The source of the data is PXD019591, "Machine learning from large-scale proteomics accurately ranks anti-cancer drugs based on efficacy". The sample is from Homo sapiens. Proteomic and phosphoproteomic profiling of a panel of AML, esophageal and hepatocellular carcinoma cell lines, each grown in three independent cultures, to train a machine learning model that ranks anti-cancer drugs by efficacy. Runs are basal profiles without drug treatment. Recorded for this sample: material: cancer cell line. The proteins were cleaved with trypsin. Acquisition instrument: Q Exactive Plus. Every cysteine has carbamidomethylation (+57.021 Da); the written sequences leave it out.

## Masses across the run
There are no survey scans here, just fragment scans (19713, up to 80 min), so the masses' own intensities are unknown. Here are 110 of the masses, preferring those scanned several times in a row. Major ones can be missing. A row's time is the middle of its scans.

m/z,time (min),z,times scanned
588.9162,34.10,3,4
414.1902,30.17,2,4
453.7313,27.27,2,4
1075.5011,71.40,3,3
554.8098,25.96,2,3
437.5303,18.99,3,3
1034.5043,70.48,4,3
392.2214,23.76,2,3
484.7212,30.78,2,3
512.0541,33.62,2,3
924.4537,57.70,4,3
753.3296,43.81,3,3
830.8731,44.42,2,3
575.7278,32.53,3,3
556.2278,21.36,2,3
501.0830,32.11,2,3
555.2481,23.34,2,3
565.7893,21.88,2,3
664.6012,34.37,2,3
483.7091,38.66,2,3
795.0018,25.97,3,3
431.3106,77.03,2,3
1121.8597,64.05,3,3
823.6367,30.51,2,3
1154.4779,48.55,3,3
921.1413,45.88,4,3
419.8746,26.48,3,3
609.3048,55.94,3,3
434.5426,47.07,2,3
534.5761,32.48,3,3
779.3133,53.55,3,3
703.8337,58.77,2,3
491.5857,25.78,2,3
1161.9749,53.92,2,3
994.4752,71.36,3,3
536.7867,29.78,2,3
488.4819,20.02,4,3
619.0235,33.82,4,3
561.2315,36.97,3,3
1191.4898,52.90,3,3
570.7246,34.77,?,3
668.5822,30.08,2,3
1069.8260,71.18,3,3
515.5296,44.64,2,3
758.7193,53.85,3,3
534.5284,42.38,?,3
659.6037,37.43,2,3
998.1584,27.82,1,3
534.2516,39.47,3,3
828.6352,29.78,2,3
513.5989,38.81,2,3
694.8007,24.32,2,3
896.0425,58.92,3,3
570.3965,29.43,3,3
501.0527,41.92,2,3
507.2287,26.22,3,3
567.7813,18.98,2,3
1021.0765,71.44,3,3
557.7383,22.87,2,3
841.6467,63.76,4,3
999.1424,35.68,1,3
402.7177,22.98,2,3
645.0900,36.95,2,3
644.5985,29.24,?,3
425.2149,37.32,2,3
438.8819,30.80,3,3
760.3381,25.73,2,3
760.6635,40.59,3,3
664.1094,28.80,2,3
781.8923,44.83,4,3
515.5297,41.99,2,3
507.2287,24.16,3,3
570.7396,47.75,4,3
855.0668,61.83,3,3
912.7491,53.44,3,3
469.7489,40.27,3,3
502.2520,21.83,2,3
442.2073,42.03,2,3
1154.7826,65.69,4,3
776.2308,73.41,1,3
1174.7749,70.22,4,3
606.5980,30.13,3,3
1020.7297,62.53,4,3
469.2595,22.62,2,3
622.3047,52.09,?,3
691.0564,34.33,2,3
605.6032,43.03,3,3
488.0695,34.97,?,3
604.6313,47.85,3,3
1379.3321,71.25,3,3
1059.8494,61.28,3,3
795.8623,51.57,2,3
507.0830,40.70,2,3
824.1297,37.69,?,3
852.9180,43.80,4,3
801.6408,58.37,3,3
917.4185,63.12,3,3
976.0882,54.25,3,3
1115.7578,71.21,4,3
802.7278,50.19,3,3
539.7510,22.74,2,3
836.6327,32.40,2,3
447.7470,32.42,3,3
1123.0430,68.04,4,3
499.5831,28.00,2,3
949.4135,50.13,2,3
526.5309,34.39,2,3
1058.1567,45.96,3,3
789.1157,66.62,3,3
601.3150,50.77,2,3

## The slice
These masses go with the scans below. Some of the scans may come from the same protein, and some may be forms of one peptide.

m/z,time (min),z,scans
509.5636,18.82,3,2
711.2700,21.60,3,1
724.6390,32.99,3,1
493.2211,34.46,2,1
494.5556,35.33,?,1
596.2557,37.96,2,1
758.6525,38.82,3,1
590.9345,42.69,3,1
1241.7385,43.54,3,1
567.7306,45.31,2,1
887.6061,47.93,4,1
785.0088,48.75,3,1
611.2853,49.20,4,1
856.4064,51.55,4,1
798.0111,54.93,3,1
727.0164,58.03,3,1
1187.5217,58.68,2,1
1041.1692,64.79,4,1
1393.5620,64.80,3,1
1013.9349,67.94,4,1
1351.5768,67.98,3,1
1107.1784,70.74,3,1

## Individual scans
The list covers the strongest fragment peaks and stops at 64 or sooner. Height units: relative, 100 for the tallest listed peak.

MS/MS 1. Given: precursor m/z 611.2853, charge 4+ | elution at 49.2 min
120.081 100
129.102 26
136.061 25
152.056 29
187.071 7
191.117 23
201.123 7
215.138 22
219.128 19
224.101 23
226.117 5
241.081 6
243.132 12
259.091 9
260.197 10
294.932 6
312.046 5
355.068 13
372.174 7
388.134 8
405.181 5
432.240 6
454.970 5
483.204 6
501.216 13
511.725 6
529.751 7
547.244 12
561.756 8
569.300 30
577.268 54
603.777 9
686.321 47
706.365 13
Identified fragments: no assignments
Candidates, best first: not identified

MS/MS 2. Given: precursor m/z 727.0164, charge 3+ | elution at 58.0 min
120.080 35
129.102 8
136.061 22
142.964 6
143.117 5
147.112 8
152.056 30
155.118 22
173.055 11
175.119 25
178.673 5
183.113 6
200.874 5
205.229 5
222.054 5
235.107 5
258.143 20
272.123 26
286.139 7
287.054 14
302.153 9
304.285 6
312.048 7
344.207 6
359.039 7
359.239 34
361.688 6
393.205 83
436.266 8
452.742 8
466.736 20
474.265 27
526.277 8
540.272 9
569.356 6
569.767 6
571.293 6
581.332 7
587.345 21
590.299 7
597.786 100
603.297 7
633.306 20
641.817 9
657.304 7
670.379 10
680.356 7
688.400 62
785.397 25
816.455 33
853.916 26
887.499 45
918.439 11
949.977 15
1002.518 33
Identified fragments: 175.119 (y_1 +R), 359.239 (y_3 +AI), 474.265 (y_4 +D), 587.345 (y_5 +L), 688.400 (y_6 +T), 816.455 (y_7 +Q), 887.499 (y_8 +A), 1002.518 (y_9 +D), 949.977 (y_16++), 183.113 (b_2-H3PO4), 436.266 (b_4-H3PO4), 670.379 (b_6-H3PO4), 785.397 (b_7-H3PO4), 393.205 (b_7-H3PO4++), 466.736 (b_8-H3PO4++), 540.272 (b_9-H3PO4++), 597.786 (b_10-H3PO4++), 633.306 (b_11-H3PO4++), 603.297 (int(PRPHD)), 120.080 (imm(F))
Candidates, best first:
* S(+79.97)LPRPHDFFDAQTLDAIR, confident
Protein: Zinc finger protein AEBP2 (AEBP2, Q6ZN18)

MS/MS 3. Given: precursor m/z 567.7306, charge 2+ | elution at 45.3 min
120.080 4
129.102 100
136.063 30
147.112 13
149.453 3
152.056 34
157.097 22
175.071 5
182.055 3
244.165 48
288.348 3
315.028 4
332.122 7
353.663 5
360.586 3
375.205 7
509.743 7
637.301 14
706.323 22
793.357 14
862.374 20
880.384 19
Identified fragments: 147.112 (y_1 +K), 244.165 (y_2 +P), 375.205 (y_3 +M), 637.301 (y_5 +FD), 157.097 (b_2 +GV), 706.323 (y_6-H3PO4), 353.663 (y_6-H3PO4++), 793.357 (y_7-H3PO4), 880.384 (y_8-H3PO4), 129.102 (a_2), 175.071 (int(SS)), 120.080 (imm(F))
Candidates, best first:
* GVSSS(+79.97)FDMPK, probable
Protein: FYVE, RhoGEF and PH domain-containing protein 6 (FGD6, Q6ZV73)

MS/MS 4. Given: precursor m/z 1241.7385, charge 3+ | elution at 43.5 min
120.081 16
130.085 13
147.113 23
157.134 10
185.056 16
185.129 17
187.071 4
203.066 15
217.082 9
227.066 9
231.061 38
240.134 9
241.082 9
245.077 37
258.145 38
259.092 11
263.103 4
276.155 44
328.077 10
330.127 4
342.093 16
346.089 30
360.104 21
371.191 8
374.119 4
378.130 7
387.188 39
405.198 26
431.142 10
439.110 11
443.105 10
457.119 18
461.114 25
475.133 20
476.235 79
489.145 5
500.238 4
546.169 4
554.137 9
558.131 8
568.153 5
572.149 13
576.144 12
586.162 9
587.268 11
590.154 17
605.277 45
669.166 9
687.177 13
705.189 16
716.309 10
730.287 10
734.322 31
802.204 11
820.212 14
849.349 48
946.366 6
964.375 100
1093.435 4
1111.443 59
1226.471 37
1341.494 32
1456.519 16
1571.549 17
Identified fragments: 147.113 (y_1 +K), 276.155 (y_2 +E), 405.198 (y_3 +E), 476.235 (y_4 +A), 605.277 (y_5 +E), 734.322 (y_6 +E), 849.349 (y_7 +D), 964.375 (y_8 +D), 1111.443 (y_9 +F), 1226.471 (y_10 +D), 1341.494 (y_11 +D), 1456.519 (y_12 +D), 1571.549 (y_13 +D), 185.129 (b_2 +LA), 371.191 (b_4 +AD), 500.238 (b_5 +E), 730.287 (b_7 +DD), 130.085 (y_1-NH3), 258.145 (y_2-H2O), 387.188 (y_3-H2O), 587.268 (y_5-H2O), 716.309 (y_6-H2O), 946.366 (y_8-H2O), 1093.435 (y_9-H2O), 157.134 (a_2), 187.071 (int(AD)), 203.066 (int(DD-CO)), 217.082 (int(DE-CO)), 227.066 (int(DE-H2O)), 231.061 (int(DD)), 241.082 (int(EE-H2O)), 245.077 (int(DE)), 259.092 (int(EE)), 263.103 (int(DF)), 330.127 (int(EEA)), 342.093 (int(DED-H2O)), 346.089 (int(DDD)), 360.104 (int(DED)), 374.119 (int(DEE)), 378.130 (int(DDF)), 431.142 (int(ADED)), 461.114 (int(DDDD)), 475.133 (int(DEDD)), 489.145 (int(DDEE)), 120.081 (imm(F))
Candidates, best first:
* LAADEDDDDDDEEDDDEDDDDDDFDDEEAEEK, confident
Protein: Nucleophosmin (NPM1, P06748)

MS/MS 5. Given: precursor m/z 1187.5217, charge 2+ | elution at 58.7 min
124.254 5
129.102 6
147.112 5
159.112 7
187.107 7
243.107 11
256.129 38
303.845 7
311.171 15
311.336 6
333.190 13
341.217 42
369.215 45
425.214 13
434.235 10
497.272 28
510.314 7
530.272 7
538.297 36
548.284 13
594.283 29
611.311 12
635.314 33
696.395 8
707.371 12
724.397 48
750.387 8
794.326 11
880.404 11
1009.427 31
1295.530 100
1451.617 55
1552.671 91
Identified fragments: 147.112 (y_1 +K), 333.190 (y_2 +W), 434.235 (y_3 +T), 548.284 (y_4 +N), 635.314 (y_5 +S), 880.404 (y_7 +NM), 1009.427 (y_8 +E), 1295.530 (y_11 +GND), 1451.617 (y_13 +GV), 1552.671 (y_14 +T), 187.107 (b_2 +SV), 129.102 (y_1-H2O), 530.272 (y_4-H2O), 256.129 (b_3-H3PO4), 369.215 (b_4-H3PO4), 497.272 (b_5-H3PO4), 611.311 (b_6-H3PO4), 724.397 (b_7-H3PO4), 159.112 (a_2), 243.107 (int(QN))
Candidates, best first:
* SVS(+79.97)IQNITGVGNDENMSNTWK, probable
* S(+79.97)VSIQNITGVGNDENMSNTWK, unlikely
Positional isomers that this scan does not fully resolve.
Protein: A-kinase anchor protein 13 (AKAP13, Q12802)

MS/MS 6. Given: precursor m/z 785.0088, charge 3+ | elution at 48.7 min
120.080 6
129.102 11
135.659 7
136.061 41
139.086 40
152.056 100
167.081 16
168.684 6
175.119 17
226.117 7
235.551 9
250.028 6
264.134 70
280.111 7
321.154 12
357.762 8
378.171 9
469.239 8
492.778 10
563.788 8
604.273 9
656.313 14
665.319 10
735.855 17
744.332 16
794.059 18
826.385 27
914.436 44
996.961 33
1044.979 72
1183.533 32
Identified fragments: 175.119 (y_1 +R), 744.332 (y_6), 914.436 (y_8 +GL), 1183.533 (y_11 +GPD), 656.313 (y_12++ +K), 826.385 (y_15++ +PQD), 1044.979 (y_20++), 167.081 (b_2-H3PO4), 264.134 (b_3-H3PO4), 321.154 (b_4-H3PO4), 378.171 (b_5-H3PO4), 604.273 (b_7-H3PO4), 226.117 (int(PQ)), 469.239 (int(PQDK)), 120.080 (imm(F))
Candidates, best first:
* S(+79.97)PPGGPEPQDKGPDGLSFYGDR, probable
Protein: Caspase recruitment domain-containing protein 10 (CARD10, Q9BWT7)

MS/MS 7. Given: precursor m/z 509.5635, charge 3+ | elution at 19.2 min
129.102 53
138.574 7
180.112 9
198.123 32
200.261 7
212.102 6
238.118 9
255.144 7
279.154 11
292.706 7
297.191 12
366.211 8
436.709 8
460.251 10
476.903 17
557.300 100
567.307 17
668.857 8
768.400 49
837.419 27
Identified fragments: 460.251 (y_4), 557.300 (y_5 +P), 279.154 (y_5++), 768.400 (y_7 +PN), 255.144 (y_2-NH3), 837.419 (y_8-H3PO4), 567.307 (y_11-H3PO4++), 198.123 (b_2-H3PO4), 366.211 (b_4-H3PO4), 436.709 (b_8-H3PO4++), 476.903 (precursor-H3PO4+++), 212.102 (int(PN)), 297.191 (int(PAK))
Candidates, best first:
* KS(+79.97)PAKS(+79.97)PNPSTPR, confident
Protein: Ribosomal L1 domain-containing protein 1 (RSL1D1, O76021)

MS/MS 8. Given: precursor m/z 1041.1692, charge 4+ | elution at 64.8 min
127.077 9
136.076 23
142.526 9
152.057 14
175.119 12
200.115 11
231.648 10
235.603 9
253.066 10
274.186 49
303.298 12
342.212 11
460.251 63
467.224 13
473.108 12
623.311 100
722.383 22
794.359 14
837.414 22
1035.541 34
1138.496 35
Identified fragments: 175.119 (y_1 +R), 274.186 (y_2 +V), 460.251 (y_4 +GE), 623.311 (y_5 +Y), 722.383 (y_6 +V), 837.414 (y_7 +D), 1138.496 (y_10 +GDE), 467.224 (b_4-H2O), 136.076 (imm(Y))
Candidates, best first:
* EIQNMDDNIDETYGVNVQFES(+79.97)DEEEGDEDVYGEVR, unlikely
* EIQNMDDNIDET(+79.97)YGVNVQFESDEEEGDEDVYGEVR, unlikely
* EIQNMDDNIDETY(+79.97)GVNVQFESDEEEGDEDVYGEVR, unlikely
Positional isomers that this scan does not fully resolve.
Protein: U5 small nuclear ribonucleoprotein 200 kDa helicase (SNRNP200, O75643), if the peptide is right

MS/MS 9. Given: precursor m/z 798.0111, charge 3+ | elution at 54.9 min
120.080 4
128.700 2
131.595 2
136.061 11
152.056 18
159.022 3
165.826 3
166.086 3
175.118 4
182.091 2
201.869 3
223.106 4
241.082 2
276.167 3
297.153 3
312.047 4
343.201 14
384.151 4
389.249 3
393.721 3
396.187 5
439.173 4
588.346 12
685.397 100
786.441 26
Identified fragments: 175.118 (y_1 +R), 276.167 (y_2 +T), 389.249 (y_3 +L), 588.346 (y_5 +AQ), 685.397 (y_6 +P), 343.201 (y_6++), 786.441 (y_7 +T), 393.721 (y_7++), 297.153 (int(PAQ))
Candidates, best first:
* SS(+79.97)SLGSYDDEQEDLTPAQLTR, unlikely
* SSS(+79.97)LGSYDDEQEDLTPAQLTR, unlikely
* SSSLGS(+79.97)YDDEQEDLTPAQLTR, unlikely
* S(+79.97)SSLGSYDDEQEDLTPAQLTR, unlikely
Positional isomers that this scan does not fully resolve.
Protein: Protein FAM13A (FAM13A, O94988), if the peptide is right

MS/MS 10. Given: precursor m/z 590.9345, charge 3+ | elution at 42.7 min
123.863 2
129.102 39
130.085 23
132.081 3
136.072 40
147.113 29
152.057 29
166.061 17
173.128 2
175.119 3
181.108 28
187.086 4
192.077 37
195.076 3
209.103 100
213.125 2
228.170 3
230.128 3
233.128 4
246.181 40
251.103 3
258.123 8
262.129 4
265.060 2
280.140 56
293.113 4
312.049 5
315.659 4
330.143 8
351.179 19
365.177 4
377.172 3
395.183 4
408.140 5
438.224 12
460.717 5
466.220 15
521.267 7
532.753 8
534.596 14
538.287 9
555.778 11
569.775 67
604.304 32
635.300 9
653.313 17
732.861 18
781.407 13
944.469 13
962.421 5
Identified fragments: 147.113 (y_1 +K), 246.181 (y_2 +V), 538.287 (y_4 +YE), 653.313 (y_5 +D), 781.407 (y_6 +K), 944.469 (y_7 +Y), 521.267 (y_8++ +P), 209.103 (b_2 +AH), 280.140 (b_3 +A), 466.220 (b_4 +W), 129.102 (y_1-H2O), 130.085 (y_1-NH3), 228.170 (y_2-H2O), 635.300 (y_5-H2O), 555.778 (y_9-H3PO4++), 604.304 (y_10-H3PO4++), 732.861 (y_12-H3PO4++), 262.129 (b_3-H2O), 365.177 (b_7-H3PO4++), 181.108 (a_2), 438.224 (a_4), 230.128 (int(AW-CO)), 258.123 (int(AW)), 265.060 (int(PS(+79.97))), 293.113 (int(YE)), 395.183 (int(HAW)), 408.140 (int(DYE))
Candidates, best first:
* AHAWPS(+79.97)PYKDYEVK, confident
Protein: Retinoic acid-induced protein 3 (GPRC5A, Q8NFJ5)

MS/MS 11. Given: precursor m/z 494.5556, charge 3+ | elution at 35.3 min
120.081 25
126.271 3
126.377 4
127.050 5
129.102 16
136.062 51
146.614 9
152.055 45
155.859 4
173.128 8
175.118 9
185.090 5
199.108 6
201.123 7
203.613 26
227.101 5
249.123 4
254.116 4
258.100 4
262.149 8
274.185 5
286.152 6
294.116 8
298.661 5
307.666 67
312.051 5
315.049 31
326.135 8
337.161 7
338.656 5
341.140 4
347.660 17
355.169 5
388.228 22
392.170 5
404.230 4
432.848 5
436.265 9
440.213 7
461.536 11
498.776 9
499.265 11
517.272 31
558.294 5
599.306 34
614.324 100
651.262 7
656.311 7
Identified fragments: 175.118 (y_1 +R), 274.185 (y_2 +V), 388.228 (y_3 +N), 517.272 (y_4 +E), 614.324 (y_5 +P), 307.666 (y_5++), 286.152 (b_2 +ER), 499.265 (y_4-H2O), 298.661 (y_5-H2O++), 355.169 (b_3-H3PO4), 656.311 (b_6-H3PO4), 199.108 (int(PE-CO)), 227.101 (int(PE)), 440.213 (int(PENV)), 120.081 (imm(F))
Candidates, best first:
* ERS(+79.97)PFGNPENVR, confident
Protein: Dedicator of cytokinesis protein 6 (DOCK6, Q96HP0)

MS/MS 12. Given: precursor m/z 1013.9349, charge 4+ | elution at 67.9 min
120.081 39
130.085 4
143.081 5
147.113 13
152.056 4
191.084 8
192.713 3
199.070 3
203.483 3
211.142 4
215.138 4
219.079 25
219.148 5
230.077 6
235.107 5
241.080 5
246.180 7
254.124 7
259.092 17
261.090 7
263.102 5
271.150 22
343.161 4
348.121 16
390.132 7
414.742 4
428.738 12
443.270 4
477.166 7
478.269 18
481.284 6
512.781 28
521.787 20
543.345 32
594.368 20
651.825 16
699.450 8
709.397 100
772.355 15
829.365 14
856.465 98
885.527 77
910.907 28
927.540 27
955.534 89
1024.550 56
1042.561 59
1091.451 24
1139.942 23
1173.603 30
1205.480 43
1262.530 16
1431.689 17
Identified fragments: 147.113 (y_1 +K), 246.180 (y_2 +V), 543.345 (y_5 +PTV), 699.450 (y_6 +R), 885.527 (y_7 +W), 443.270 (y_7++), 271.150 (b_2 +NR), 481.284 (b_4 +PL), 594.368 (b_5 +L), 709.397 (b_6 +D), 856.465 (b_7 +F), 428.738 (b_7++), 955.534 (b_8 +V), 478.269 (b_8++), 1042.561 (b_9 +S), 521.787 (b_9++), 1173.603 (b_10 +M), 651.825 (b_11++ +E), 1431.689 (b_12 +E), 130.085 (y_1-NH3), 215.138 (y_4-NH3++), 829.365 (y_14-H3PO4++), 910.907 (y_15-H3PO4++), 1091.451 (y_18-H3PO4++), 1262.530 (y_21-H3PO4++), 254.124 (b_2-NH3), 1024.550 (b_9-H2O), 512.781 (b_9-H2O++), 927.540 (a_8), 191.084 (int(SM-CO)), 211.142 (int(PL)), 219.079 (int(SM)), 230.077 (int(ND)), 235.107 (int(DF-CO)), 241.080 (int(EE-H2O)), 259.092 (int(EE)), 261.090 (int(ME)), 263.102 (int(DF)), 343.161 (int(LND)), 348.121 (int(SME)), 390.132 (int(MEE)), 477.166 (int(SMEE)), 120.081 (imm(F))
Candidates, best first:
* NRPLLDFVSMEELNDMDDYDS(+79.97)EDDNDWRPTVVK, confident
Protein: PHD finger protein 14 (PHF14, O94880)

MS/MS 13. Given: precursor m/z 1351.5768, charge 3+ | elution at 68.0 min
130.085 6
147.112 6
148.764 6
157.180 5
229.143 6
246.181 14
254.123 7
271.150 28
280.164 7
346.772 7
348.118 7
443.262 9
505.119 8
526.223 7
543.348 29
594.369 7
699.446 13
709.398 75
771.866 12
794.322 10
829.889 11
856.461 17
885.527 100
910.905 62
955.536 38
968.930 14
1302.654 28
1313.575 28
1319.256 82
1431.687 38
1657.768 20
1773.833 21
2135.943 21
The same neutral mass as scan 12, in a different charge state and at about the same time. Recurring here: that scan's b_8, b_12, y_1, y_2, y_5, y_6, y_7 and y_7++.
Identified fragments: 147.112 (y_1 +K), 246.181 (y_2 +V), 543.348 (y_5 +PTV), 699.446 (y_6 +R), 885.527 (y_7 +W), 443.262 (y_7++), 271.150 (b_2 +NR), 594.369 (b_5 +PLL), 709.398 (b_6 +D), 856.461 (b_7 +F), 955.536 (b_8 +V), 1302.654 (b_11 +SME), 1431.687 (b_12 +E), 1773.833 (b_15 +LND), 130.085 (y_1-NH3), 771.866 (y_13-H3PO4++), 910.905 (y_15-H3PO4++), 254.123 (b_2-NH3), 348.118 (int(SME))
Candidates, best first:
* NRPLLDFVSMEELNDMDDYDS(+79.97)EDDNDWRPTVVK, confident
Protein: PHD finger protein 14 (PHF14, O94880)

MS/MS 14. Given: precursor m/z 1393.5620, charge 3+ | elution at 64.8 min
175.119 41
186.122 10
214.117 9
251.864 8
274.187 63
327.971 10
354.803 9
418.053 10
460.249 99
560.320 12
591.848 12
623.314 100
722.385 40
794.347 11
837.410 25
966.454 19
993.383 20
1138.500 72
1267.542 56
Identified fragments: 175.119 (y_1 +R), 274.187 (y_2 +V), 460.249 (y_4 +GE), 623.314 (y_5 +Y), 722.385 (y_6 +V), 837.410 (y_7 +D), 966.454 (y_8 +E), 1138.500 (y_10 +GD), 1267.542 (y_11 +E), 186.122 (int(VN-CO)), 214.117 (int(VN))
Candidates, best first:
* EIQNM(+15.99)DDNIDETYGVNVQFES(+79.97)DEEEGDEDVYGEVR selected as M+1, likely
* EIQNM(+15.99)DDNIDETY(+79.97)GVNVQFESDEEEGDEDVYGEVR selected as M+1, unlikely
* EIQNM(+15.99)DDNIDET(+79.97)YGVNVQFESDEEEGDEDVYGEVR selected as M+1, unlikely
Positional isomers that this scan does not fully resolve.
Protein: U5 small nuclear ribonucleoprotein 200 kDa helicase (SNRNP200, O75643)

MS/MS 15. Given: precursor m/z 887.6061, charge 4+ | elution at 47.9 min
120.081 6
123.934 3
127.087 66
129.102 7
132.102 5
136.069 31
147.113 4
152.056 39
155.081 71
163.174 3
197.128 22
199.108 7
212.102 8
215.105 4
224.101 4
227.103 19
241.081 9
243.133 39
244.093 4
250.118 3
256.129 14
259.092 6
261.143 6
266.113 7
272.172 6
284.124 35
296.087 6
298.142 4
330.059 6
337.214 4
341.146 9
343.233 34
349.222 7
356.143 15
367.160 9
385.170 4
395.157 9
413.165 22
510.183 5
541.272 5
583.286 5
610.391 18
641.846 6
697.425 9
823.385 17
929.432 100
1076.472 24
Identified fragments: 132.102 (y_1 +I), 261.143 (y_2 +E), 155.081 (b_2 +GP), 284.124 (b_3 +E), 413.165 (b_4 +E), 243.133 (y_2-H2O), 266.113 (b_3-H2O), 395.157 (b_4-H2O), 510.183 (b_5-NH3), 127.087 (a_2), 256.129 (a_3), 385.170 (a_4), 341.146 (int(PNE)), 356.143 (int(PEE)), 120.081 (imm(F))
Candidates, best first:
* GPEENYSRPEAPNEFYDGDHDNDKES(+79.97)DVEI, unlikely
* GPEENYS(+79.97)RPEAPNEFYDGDHDNDKESDVEI, unlikely
* GPEENYSRPEAPNEFY(+79.97)DGDHDNDKESDVEI, unlikely
Positional isomers that this scan does not fully resolve.
Protein: Histone deacetylase 3 (HDAC3, O15379), if the peptide is right

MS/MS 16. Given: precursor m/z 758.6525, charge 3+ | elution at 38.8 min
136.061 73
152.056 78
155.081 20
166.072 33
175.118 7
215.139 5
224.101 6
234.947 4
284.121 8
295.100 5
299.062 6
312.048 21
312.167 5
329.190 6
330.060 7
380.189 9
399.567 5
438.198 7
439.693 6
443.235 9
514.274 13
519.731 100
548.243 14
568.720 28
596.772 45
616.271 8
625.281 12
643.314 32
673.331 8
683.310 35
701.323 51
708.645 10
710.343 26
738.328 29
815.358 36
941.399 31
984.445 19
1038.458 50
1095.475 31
Identified fragments: 175.118 (y_1 +R), 329.190 (y_3 +GP), 443.235 (y_4 +N), 514.274 (y_5 +A), 643.314 (y_6 +E), 815.358 (y_8 +GD), 568.720 (y_11++ +PGS(+79.97)), 380.189 (b_3 +LEH), 701.323 (b_6 +SSF), 984.445 (b_9 +PEG), 312.167 (y_3-NH3), 941.399 (y_10-H3PO4), 1038.458 (y_11-H3PO4), 519.731 (y_11-H3PO4++), 1095.475 (y_12-H3PO4), 548.243 (y_12-H3PO4++), 596.772 (y_13-H3PO4++), 625.281 (y_14-H3PO4++), 738.328 (y_16-H3PO4++), 683.310 (b_6-H2O), 215.139 (a_2), 673.331 (a_6), 155.081 (int(GP)), 284.121 (int(PEG)), 438.198 (int(PEGPG))
Candidates, best first:
* LEHSSFPEGPGPGS(+79.97)GDEANGPR, confident
Protein: Spectrin beta chain, non-erythrocytic 2 (SPTBN2, O15020)

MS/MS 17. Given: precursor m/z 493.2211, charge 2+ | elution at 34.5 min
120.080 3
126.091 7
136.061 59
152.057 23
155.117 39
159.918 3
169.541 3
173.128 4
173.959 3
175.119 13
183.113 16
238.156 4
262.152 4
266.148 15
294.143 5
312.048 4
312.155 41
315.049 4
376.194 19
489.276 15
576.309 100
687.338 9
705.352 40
Identified fragments: 175.119 (y_1 +R), 262.152 (y_2 +S), 376.194 (y_3 +N), 489.276 (y_4 +I), 576.309 (y_5 +S), 705.352 (y_6 +E), 687.338 (y_6-H2O), 183.113 (b_2-H3PO4), 312.155 (b_3-H3PO4)
Candidates, best first:
* S(+79.97)LESINSR, confident
Protein: Large ribosomal subunit protein eL30 (RPL30, P62888)

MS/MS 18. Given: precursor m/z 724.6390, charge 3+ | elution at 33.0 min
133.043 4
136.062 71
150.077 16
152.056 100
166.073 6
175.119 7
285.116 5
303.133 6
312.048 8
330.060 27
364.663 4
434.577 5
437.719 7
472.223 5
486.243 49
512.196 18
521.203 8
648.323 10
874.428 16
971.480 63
Identified fragments: 175.119 (y_1 +R), 874.428 (y_8), 437.719 (y_8++), 971.480 (y_9 +P), 486.243 (y_9++), 521.203 (b_10++), 512.196 (b_10-H2O++), 303.133 (int(SSAG)), 133.043 (imm(C(cam)))
Candidates, best first:
* RASSAGES(+79.97)NTCPPEIGTSDR, unlikely
* RASS(+79.97)AGESNTCPPEIGTSDR, unlikely
* RAS(+79.97)SAGESNTCPPEIGTSDR, unlikely
* RASSAGESNT(+79.97)CPPEIGTSDR, unlikely
Positional isomers that this scan does not fully resolve.
Protein: Pleckstrin homology domain-containing family G member 1 (PLEKHG1, Q9ULL1)

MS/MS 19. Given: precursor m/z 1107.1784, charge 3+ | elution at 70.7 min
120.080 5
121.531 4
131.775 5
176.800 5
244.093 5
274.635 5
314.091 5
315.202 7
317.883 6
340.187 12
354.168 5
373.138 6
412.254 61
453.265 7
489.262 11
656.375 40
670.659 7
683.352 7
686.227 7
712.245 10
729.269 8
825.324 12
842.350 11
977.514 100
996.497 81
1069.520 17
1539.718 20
Identified fragments: 315.202 (y_3 +PAK), 412.254 (y_4 +P), 656.375 (y_6 +PF), 977.514 (y_9 +PSH), 489.262 (y_9++), 1539.718 (y_14), 996.497 (y_18++), 729.269 (b_7-H3PO4), 842.350 (b_8-H3PO4), 244.093 (int(NE)), 340.187 (int(PLE)), 120.080 (imm(F))
Candidates, best first:
* AS(+79.97)TDNEELLQFPLELCSDSLPSHPFPPAK, possible
* AST(+79.97)DNEELLQFPLELCSDSLPSHPFPPAK, unlikely
Positional isomers that this scan does not fully resolve.
Protein: C2 domain-containing protein 5 (C2CD5, Q86YS7)

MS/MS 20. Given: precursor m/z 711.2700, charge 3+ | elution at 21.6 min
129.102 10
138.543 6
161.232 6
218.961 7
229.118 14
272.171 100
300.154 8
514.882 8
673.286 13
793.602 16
Identified fragments: 272.171 (y_2 +PR), 229.118 (b_2 +ID), 300.154 (b_3 +A)
Candidates, best first:
* IDASKNEEDEGHS(+79.97)NSS(+79.97)PR, unlikely
* IDASKNEEDEGHSNS(+79.97)S(+79.97)PR, unlikely
* IDAS(+79.97)KNEEDEGHSNSS(+79.97)PR, unlikely
Positional isomers that this scan does not fully resolve.
Protein: Heterogeneous nuclear ribonucleoprotein D0 (HNRNPD, Q14103), if the peptide is right

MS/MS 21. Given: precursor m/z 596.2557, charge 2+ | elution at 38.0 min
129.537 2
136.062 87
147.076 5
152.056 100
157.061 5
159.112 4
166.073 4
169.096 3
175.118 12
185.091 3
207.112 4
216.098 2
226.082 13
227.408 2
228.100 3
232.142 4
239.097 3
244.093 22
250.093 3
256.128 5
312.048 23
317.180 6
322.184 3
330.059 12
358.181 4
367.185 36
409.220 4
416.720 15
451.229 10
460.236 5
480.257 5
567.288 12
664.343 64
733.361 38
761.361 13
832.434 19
Identified fragments: 175.118 (y_1 +R), 322.184 (y_2 +F), 409.220 (y_3 +S), 480.257 (y_4 +A), 567.288 (y_5 +S), 664.343 (y_6 +P), 733.361 (y_7-H3PO4), 367.185 (y_7-H3PO4++), 832.434 (y_8-H3PO4), 416.720 (y_8-H3PO4++), 460.236 (y_9-H3PO4++), 157.061 (b_2-H2O), 244.093 (b_3-H2O), 147.076 (a_2), 185.091 (int(PS)), 256.128 (int(PSA))
Candidates, best first:
* SSSVS(+79.97)PSASFR, confident
Protein: Transducin-like enhancer protein 4 (TLE4, Q04727)

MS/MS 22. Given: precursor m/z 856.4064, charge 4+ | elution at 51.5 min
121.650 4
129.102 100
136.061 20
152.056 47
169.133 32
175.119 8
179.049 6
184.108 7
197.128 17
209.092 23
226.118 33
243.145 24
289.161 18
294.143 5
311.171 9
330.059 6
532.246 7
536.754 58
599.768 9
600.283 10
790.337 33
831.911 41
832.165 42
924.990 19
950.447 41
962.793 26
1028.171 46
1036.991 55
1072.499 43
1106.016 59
Identified fragments: 175.119 (y_1 +R), 289.161 (y_2 +N), 532.246 (y_4 +NE), 790.337 (y_6 +EE), 1072.499 (y_9 +PGK), 536.754 (y_9++), 243.145 (b_2 +KN), 924.990 (b_18++), 599.768 (y_11-H3PO4++), 950.447 (y_17-H3PO4++), 1106.016 (y_20-H3PO4++), 226.118 (b_2-NH3), 831.911 (precursor-H3PO4++++), 169.133 (int(PV-CO)), 197.128 (int(PV)), 311.171 (int(NPV)), 832.165 (precursor-H3PO4++++ isotope)
Candidates, best first:
* KNPVTSSTSVLHSSPLNVFMGS(+79.97)PGKEENENR, probable
Protein: Protein NEDD1 (NEDD1, Q8NHV4)

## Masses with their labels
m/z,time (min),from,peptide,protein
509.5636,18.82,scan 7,KS(+79.97)PAKS(+79.97)PNPSTPR,RSL1D1
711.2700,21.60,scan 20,IDASKNEEDEGHS(+79.97)NSS(+79.97)PR (only a guess),"HNRNPD, if the peptide is right"
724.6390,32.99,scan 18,RASSAGES(+79.97)NTCPPEIGTSDR (site uncertain),PLEKHG1
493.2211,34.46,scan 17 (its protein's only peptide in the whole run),S(+79.97)LESINSR,RPL30 (rests on one peptide)
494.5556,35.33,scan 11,ERS(+79.97)PFGNPENVR,DOCK6
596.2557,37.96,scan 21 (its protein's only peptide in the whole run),SSSVS(+79.97)PSASFR,TLE4 (rests on one peptide)
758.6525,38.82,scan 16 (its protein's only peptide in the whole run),LEHSSFPEGPGPGS(+79.97)GDEANGPR,SPTBN2 (rests on one peptide)
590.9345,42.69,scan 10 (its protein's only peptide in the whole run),AHAWPS(+79.97)PYKDYEVK,GPRC5A (rests on one peptide)
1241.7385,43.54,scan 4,LAADEDDDDDDEEDDDEDDDDDDFDDEEAEEK,NPM1
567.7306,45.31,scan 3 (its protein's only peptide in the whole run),GVSSS(+79.97)FDMPK,FGD6 (rests on one peptide)
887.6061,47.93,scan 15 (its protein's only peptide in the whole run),GPEENYSRPEAPNEFYDGDHDNDKES(+79.97)DVEI (only a guess),"HDAC3, if the peptide is right (rests on one peptide)"
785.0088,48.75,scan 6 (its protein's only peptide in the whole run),S(+79.97)PPGGPEPQDKGPDGLSFYGDR,CARD10 (rests on one peptide)
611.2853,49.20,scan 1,unlabelled,-
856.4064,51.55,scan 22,KNPVTSSTSVLHSSPLNVFMGS(+79.97)PGKEENENR,NEDD1
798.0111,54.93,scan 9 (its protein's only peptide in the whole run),SS(+79.97)SLGSYDDEQEDLTPAQLTR (only a guess),"FAM13A, if the peptide is right (rests on one peptide)"
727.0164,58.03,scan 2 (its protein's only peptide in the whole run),S(+79.97)LPRPHDFFDAQTLDAIR,AEBP2 (rests on one peptide)
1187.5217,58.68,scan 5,SVS(+79.97)IQNITGVGNDENMSNTWK (site uncertain),AKAP13
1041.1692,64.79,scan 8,EIQNMDDNIDETYGVNVQFES(+79.97)DEEEGDEDVYGEVR (only a guess),"SNRNP200, if the peptide is right"
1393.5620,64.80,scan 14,EIQNM(+15.99)DDNIDETYGVNVQFES(+79.97)DEEEGDEDVYGEVR selected as M+1 (site uncertain),SNRNP200
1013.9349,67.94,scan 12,NRPLLDFVSMEELNDMDDYDS(+79.97)EDDNDWRPTVVK,PHF14
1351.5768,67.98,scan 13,NRPLLDFVSMEELNDMDDYDS(+79.97)EDDNDWRPTVVK,PHF14
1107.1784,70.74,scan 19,AS(+79.97)TDNEELLQFPLELCSDSLPSHPFPPAK (site uncertain),C2CD5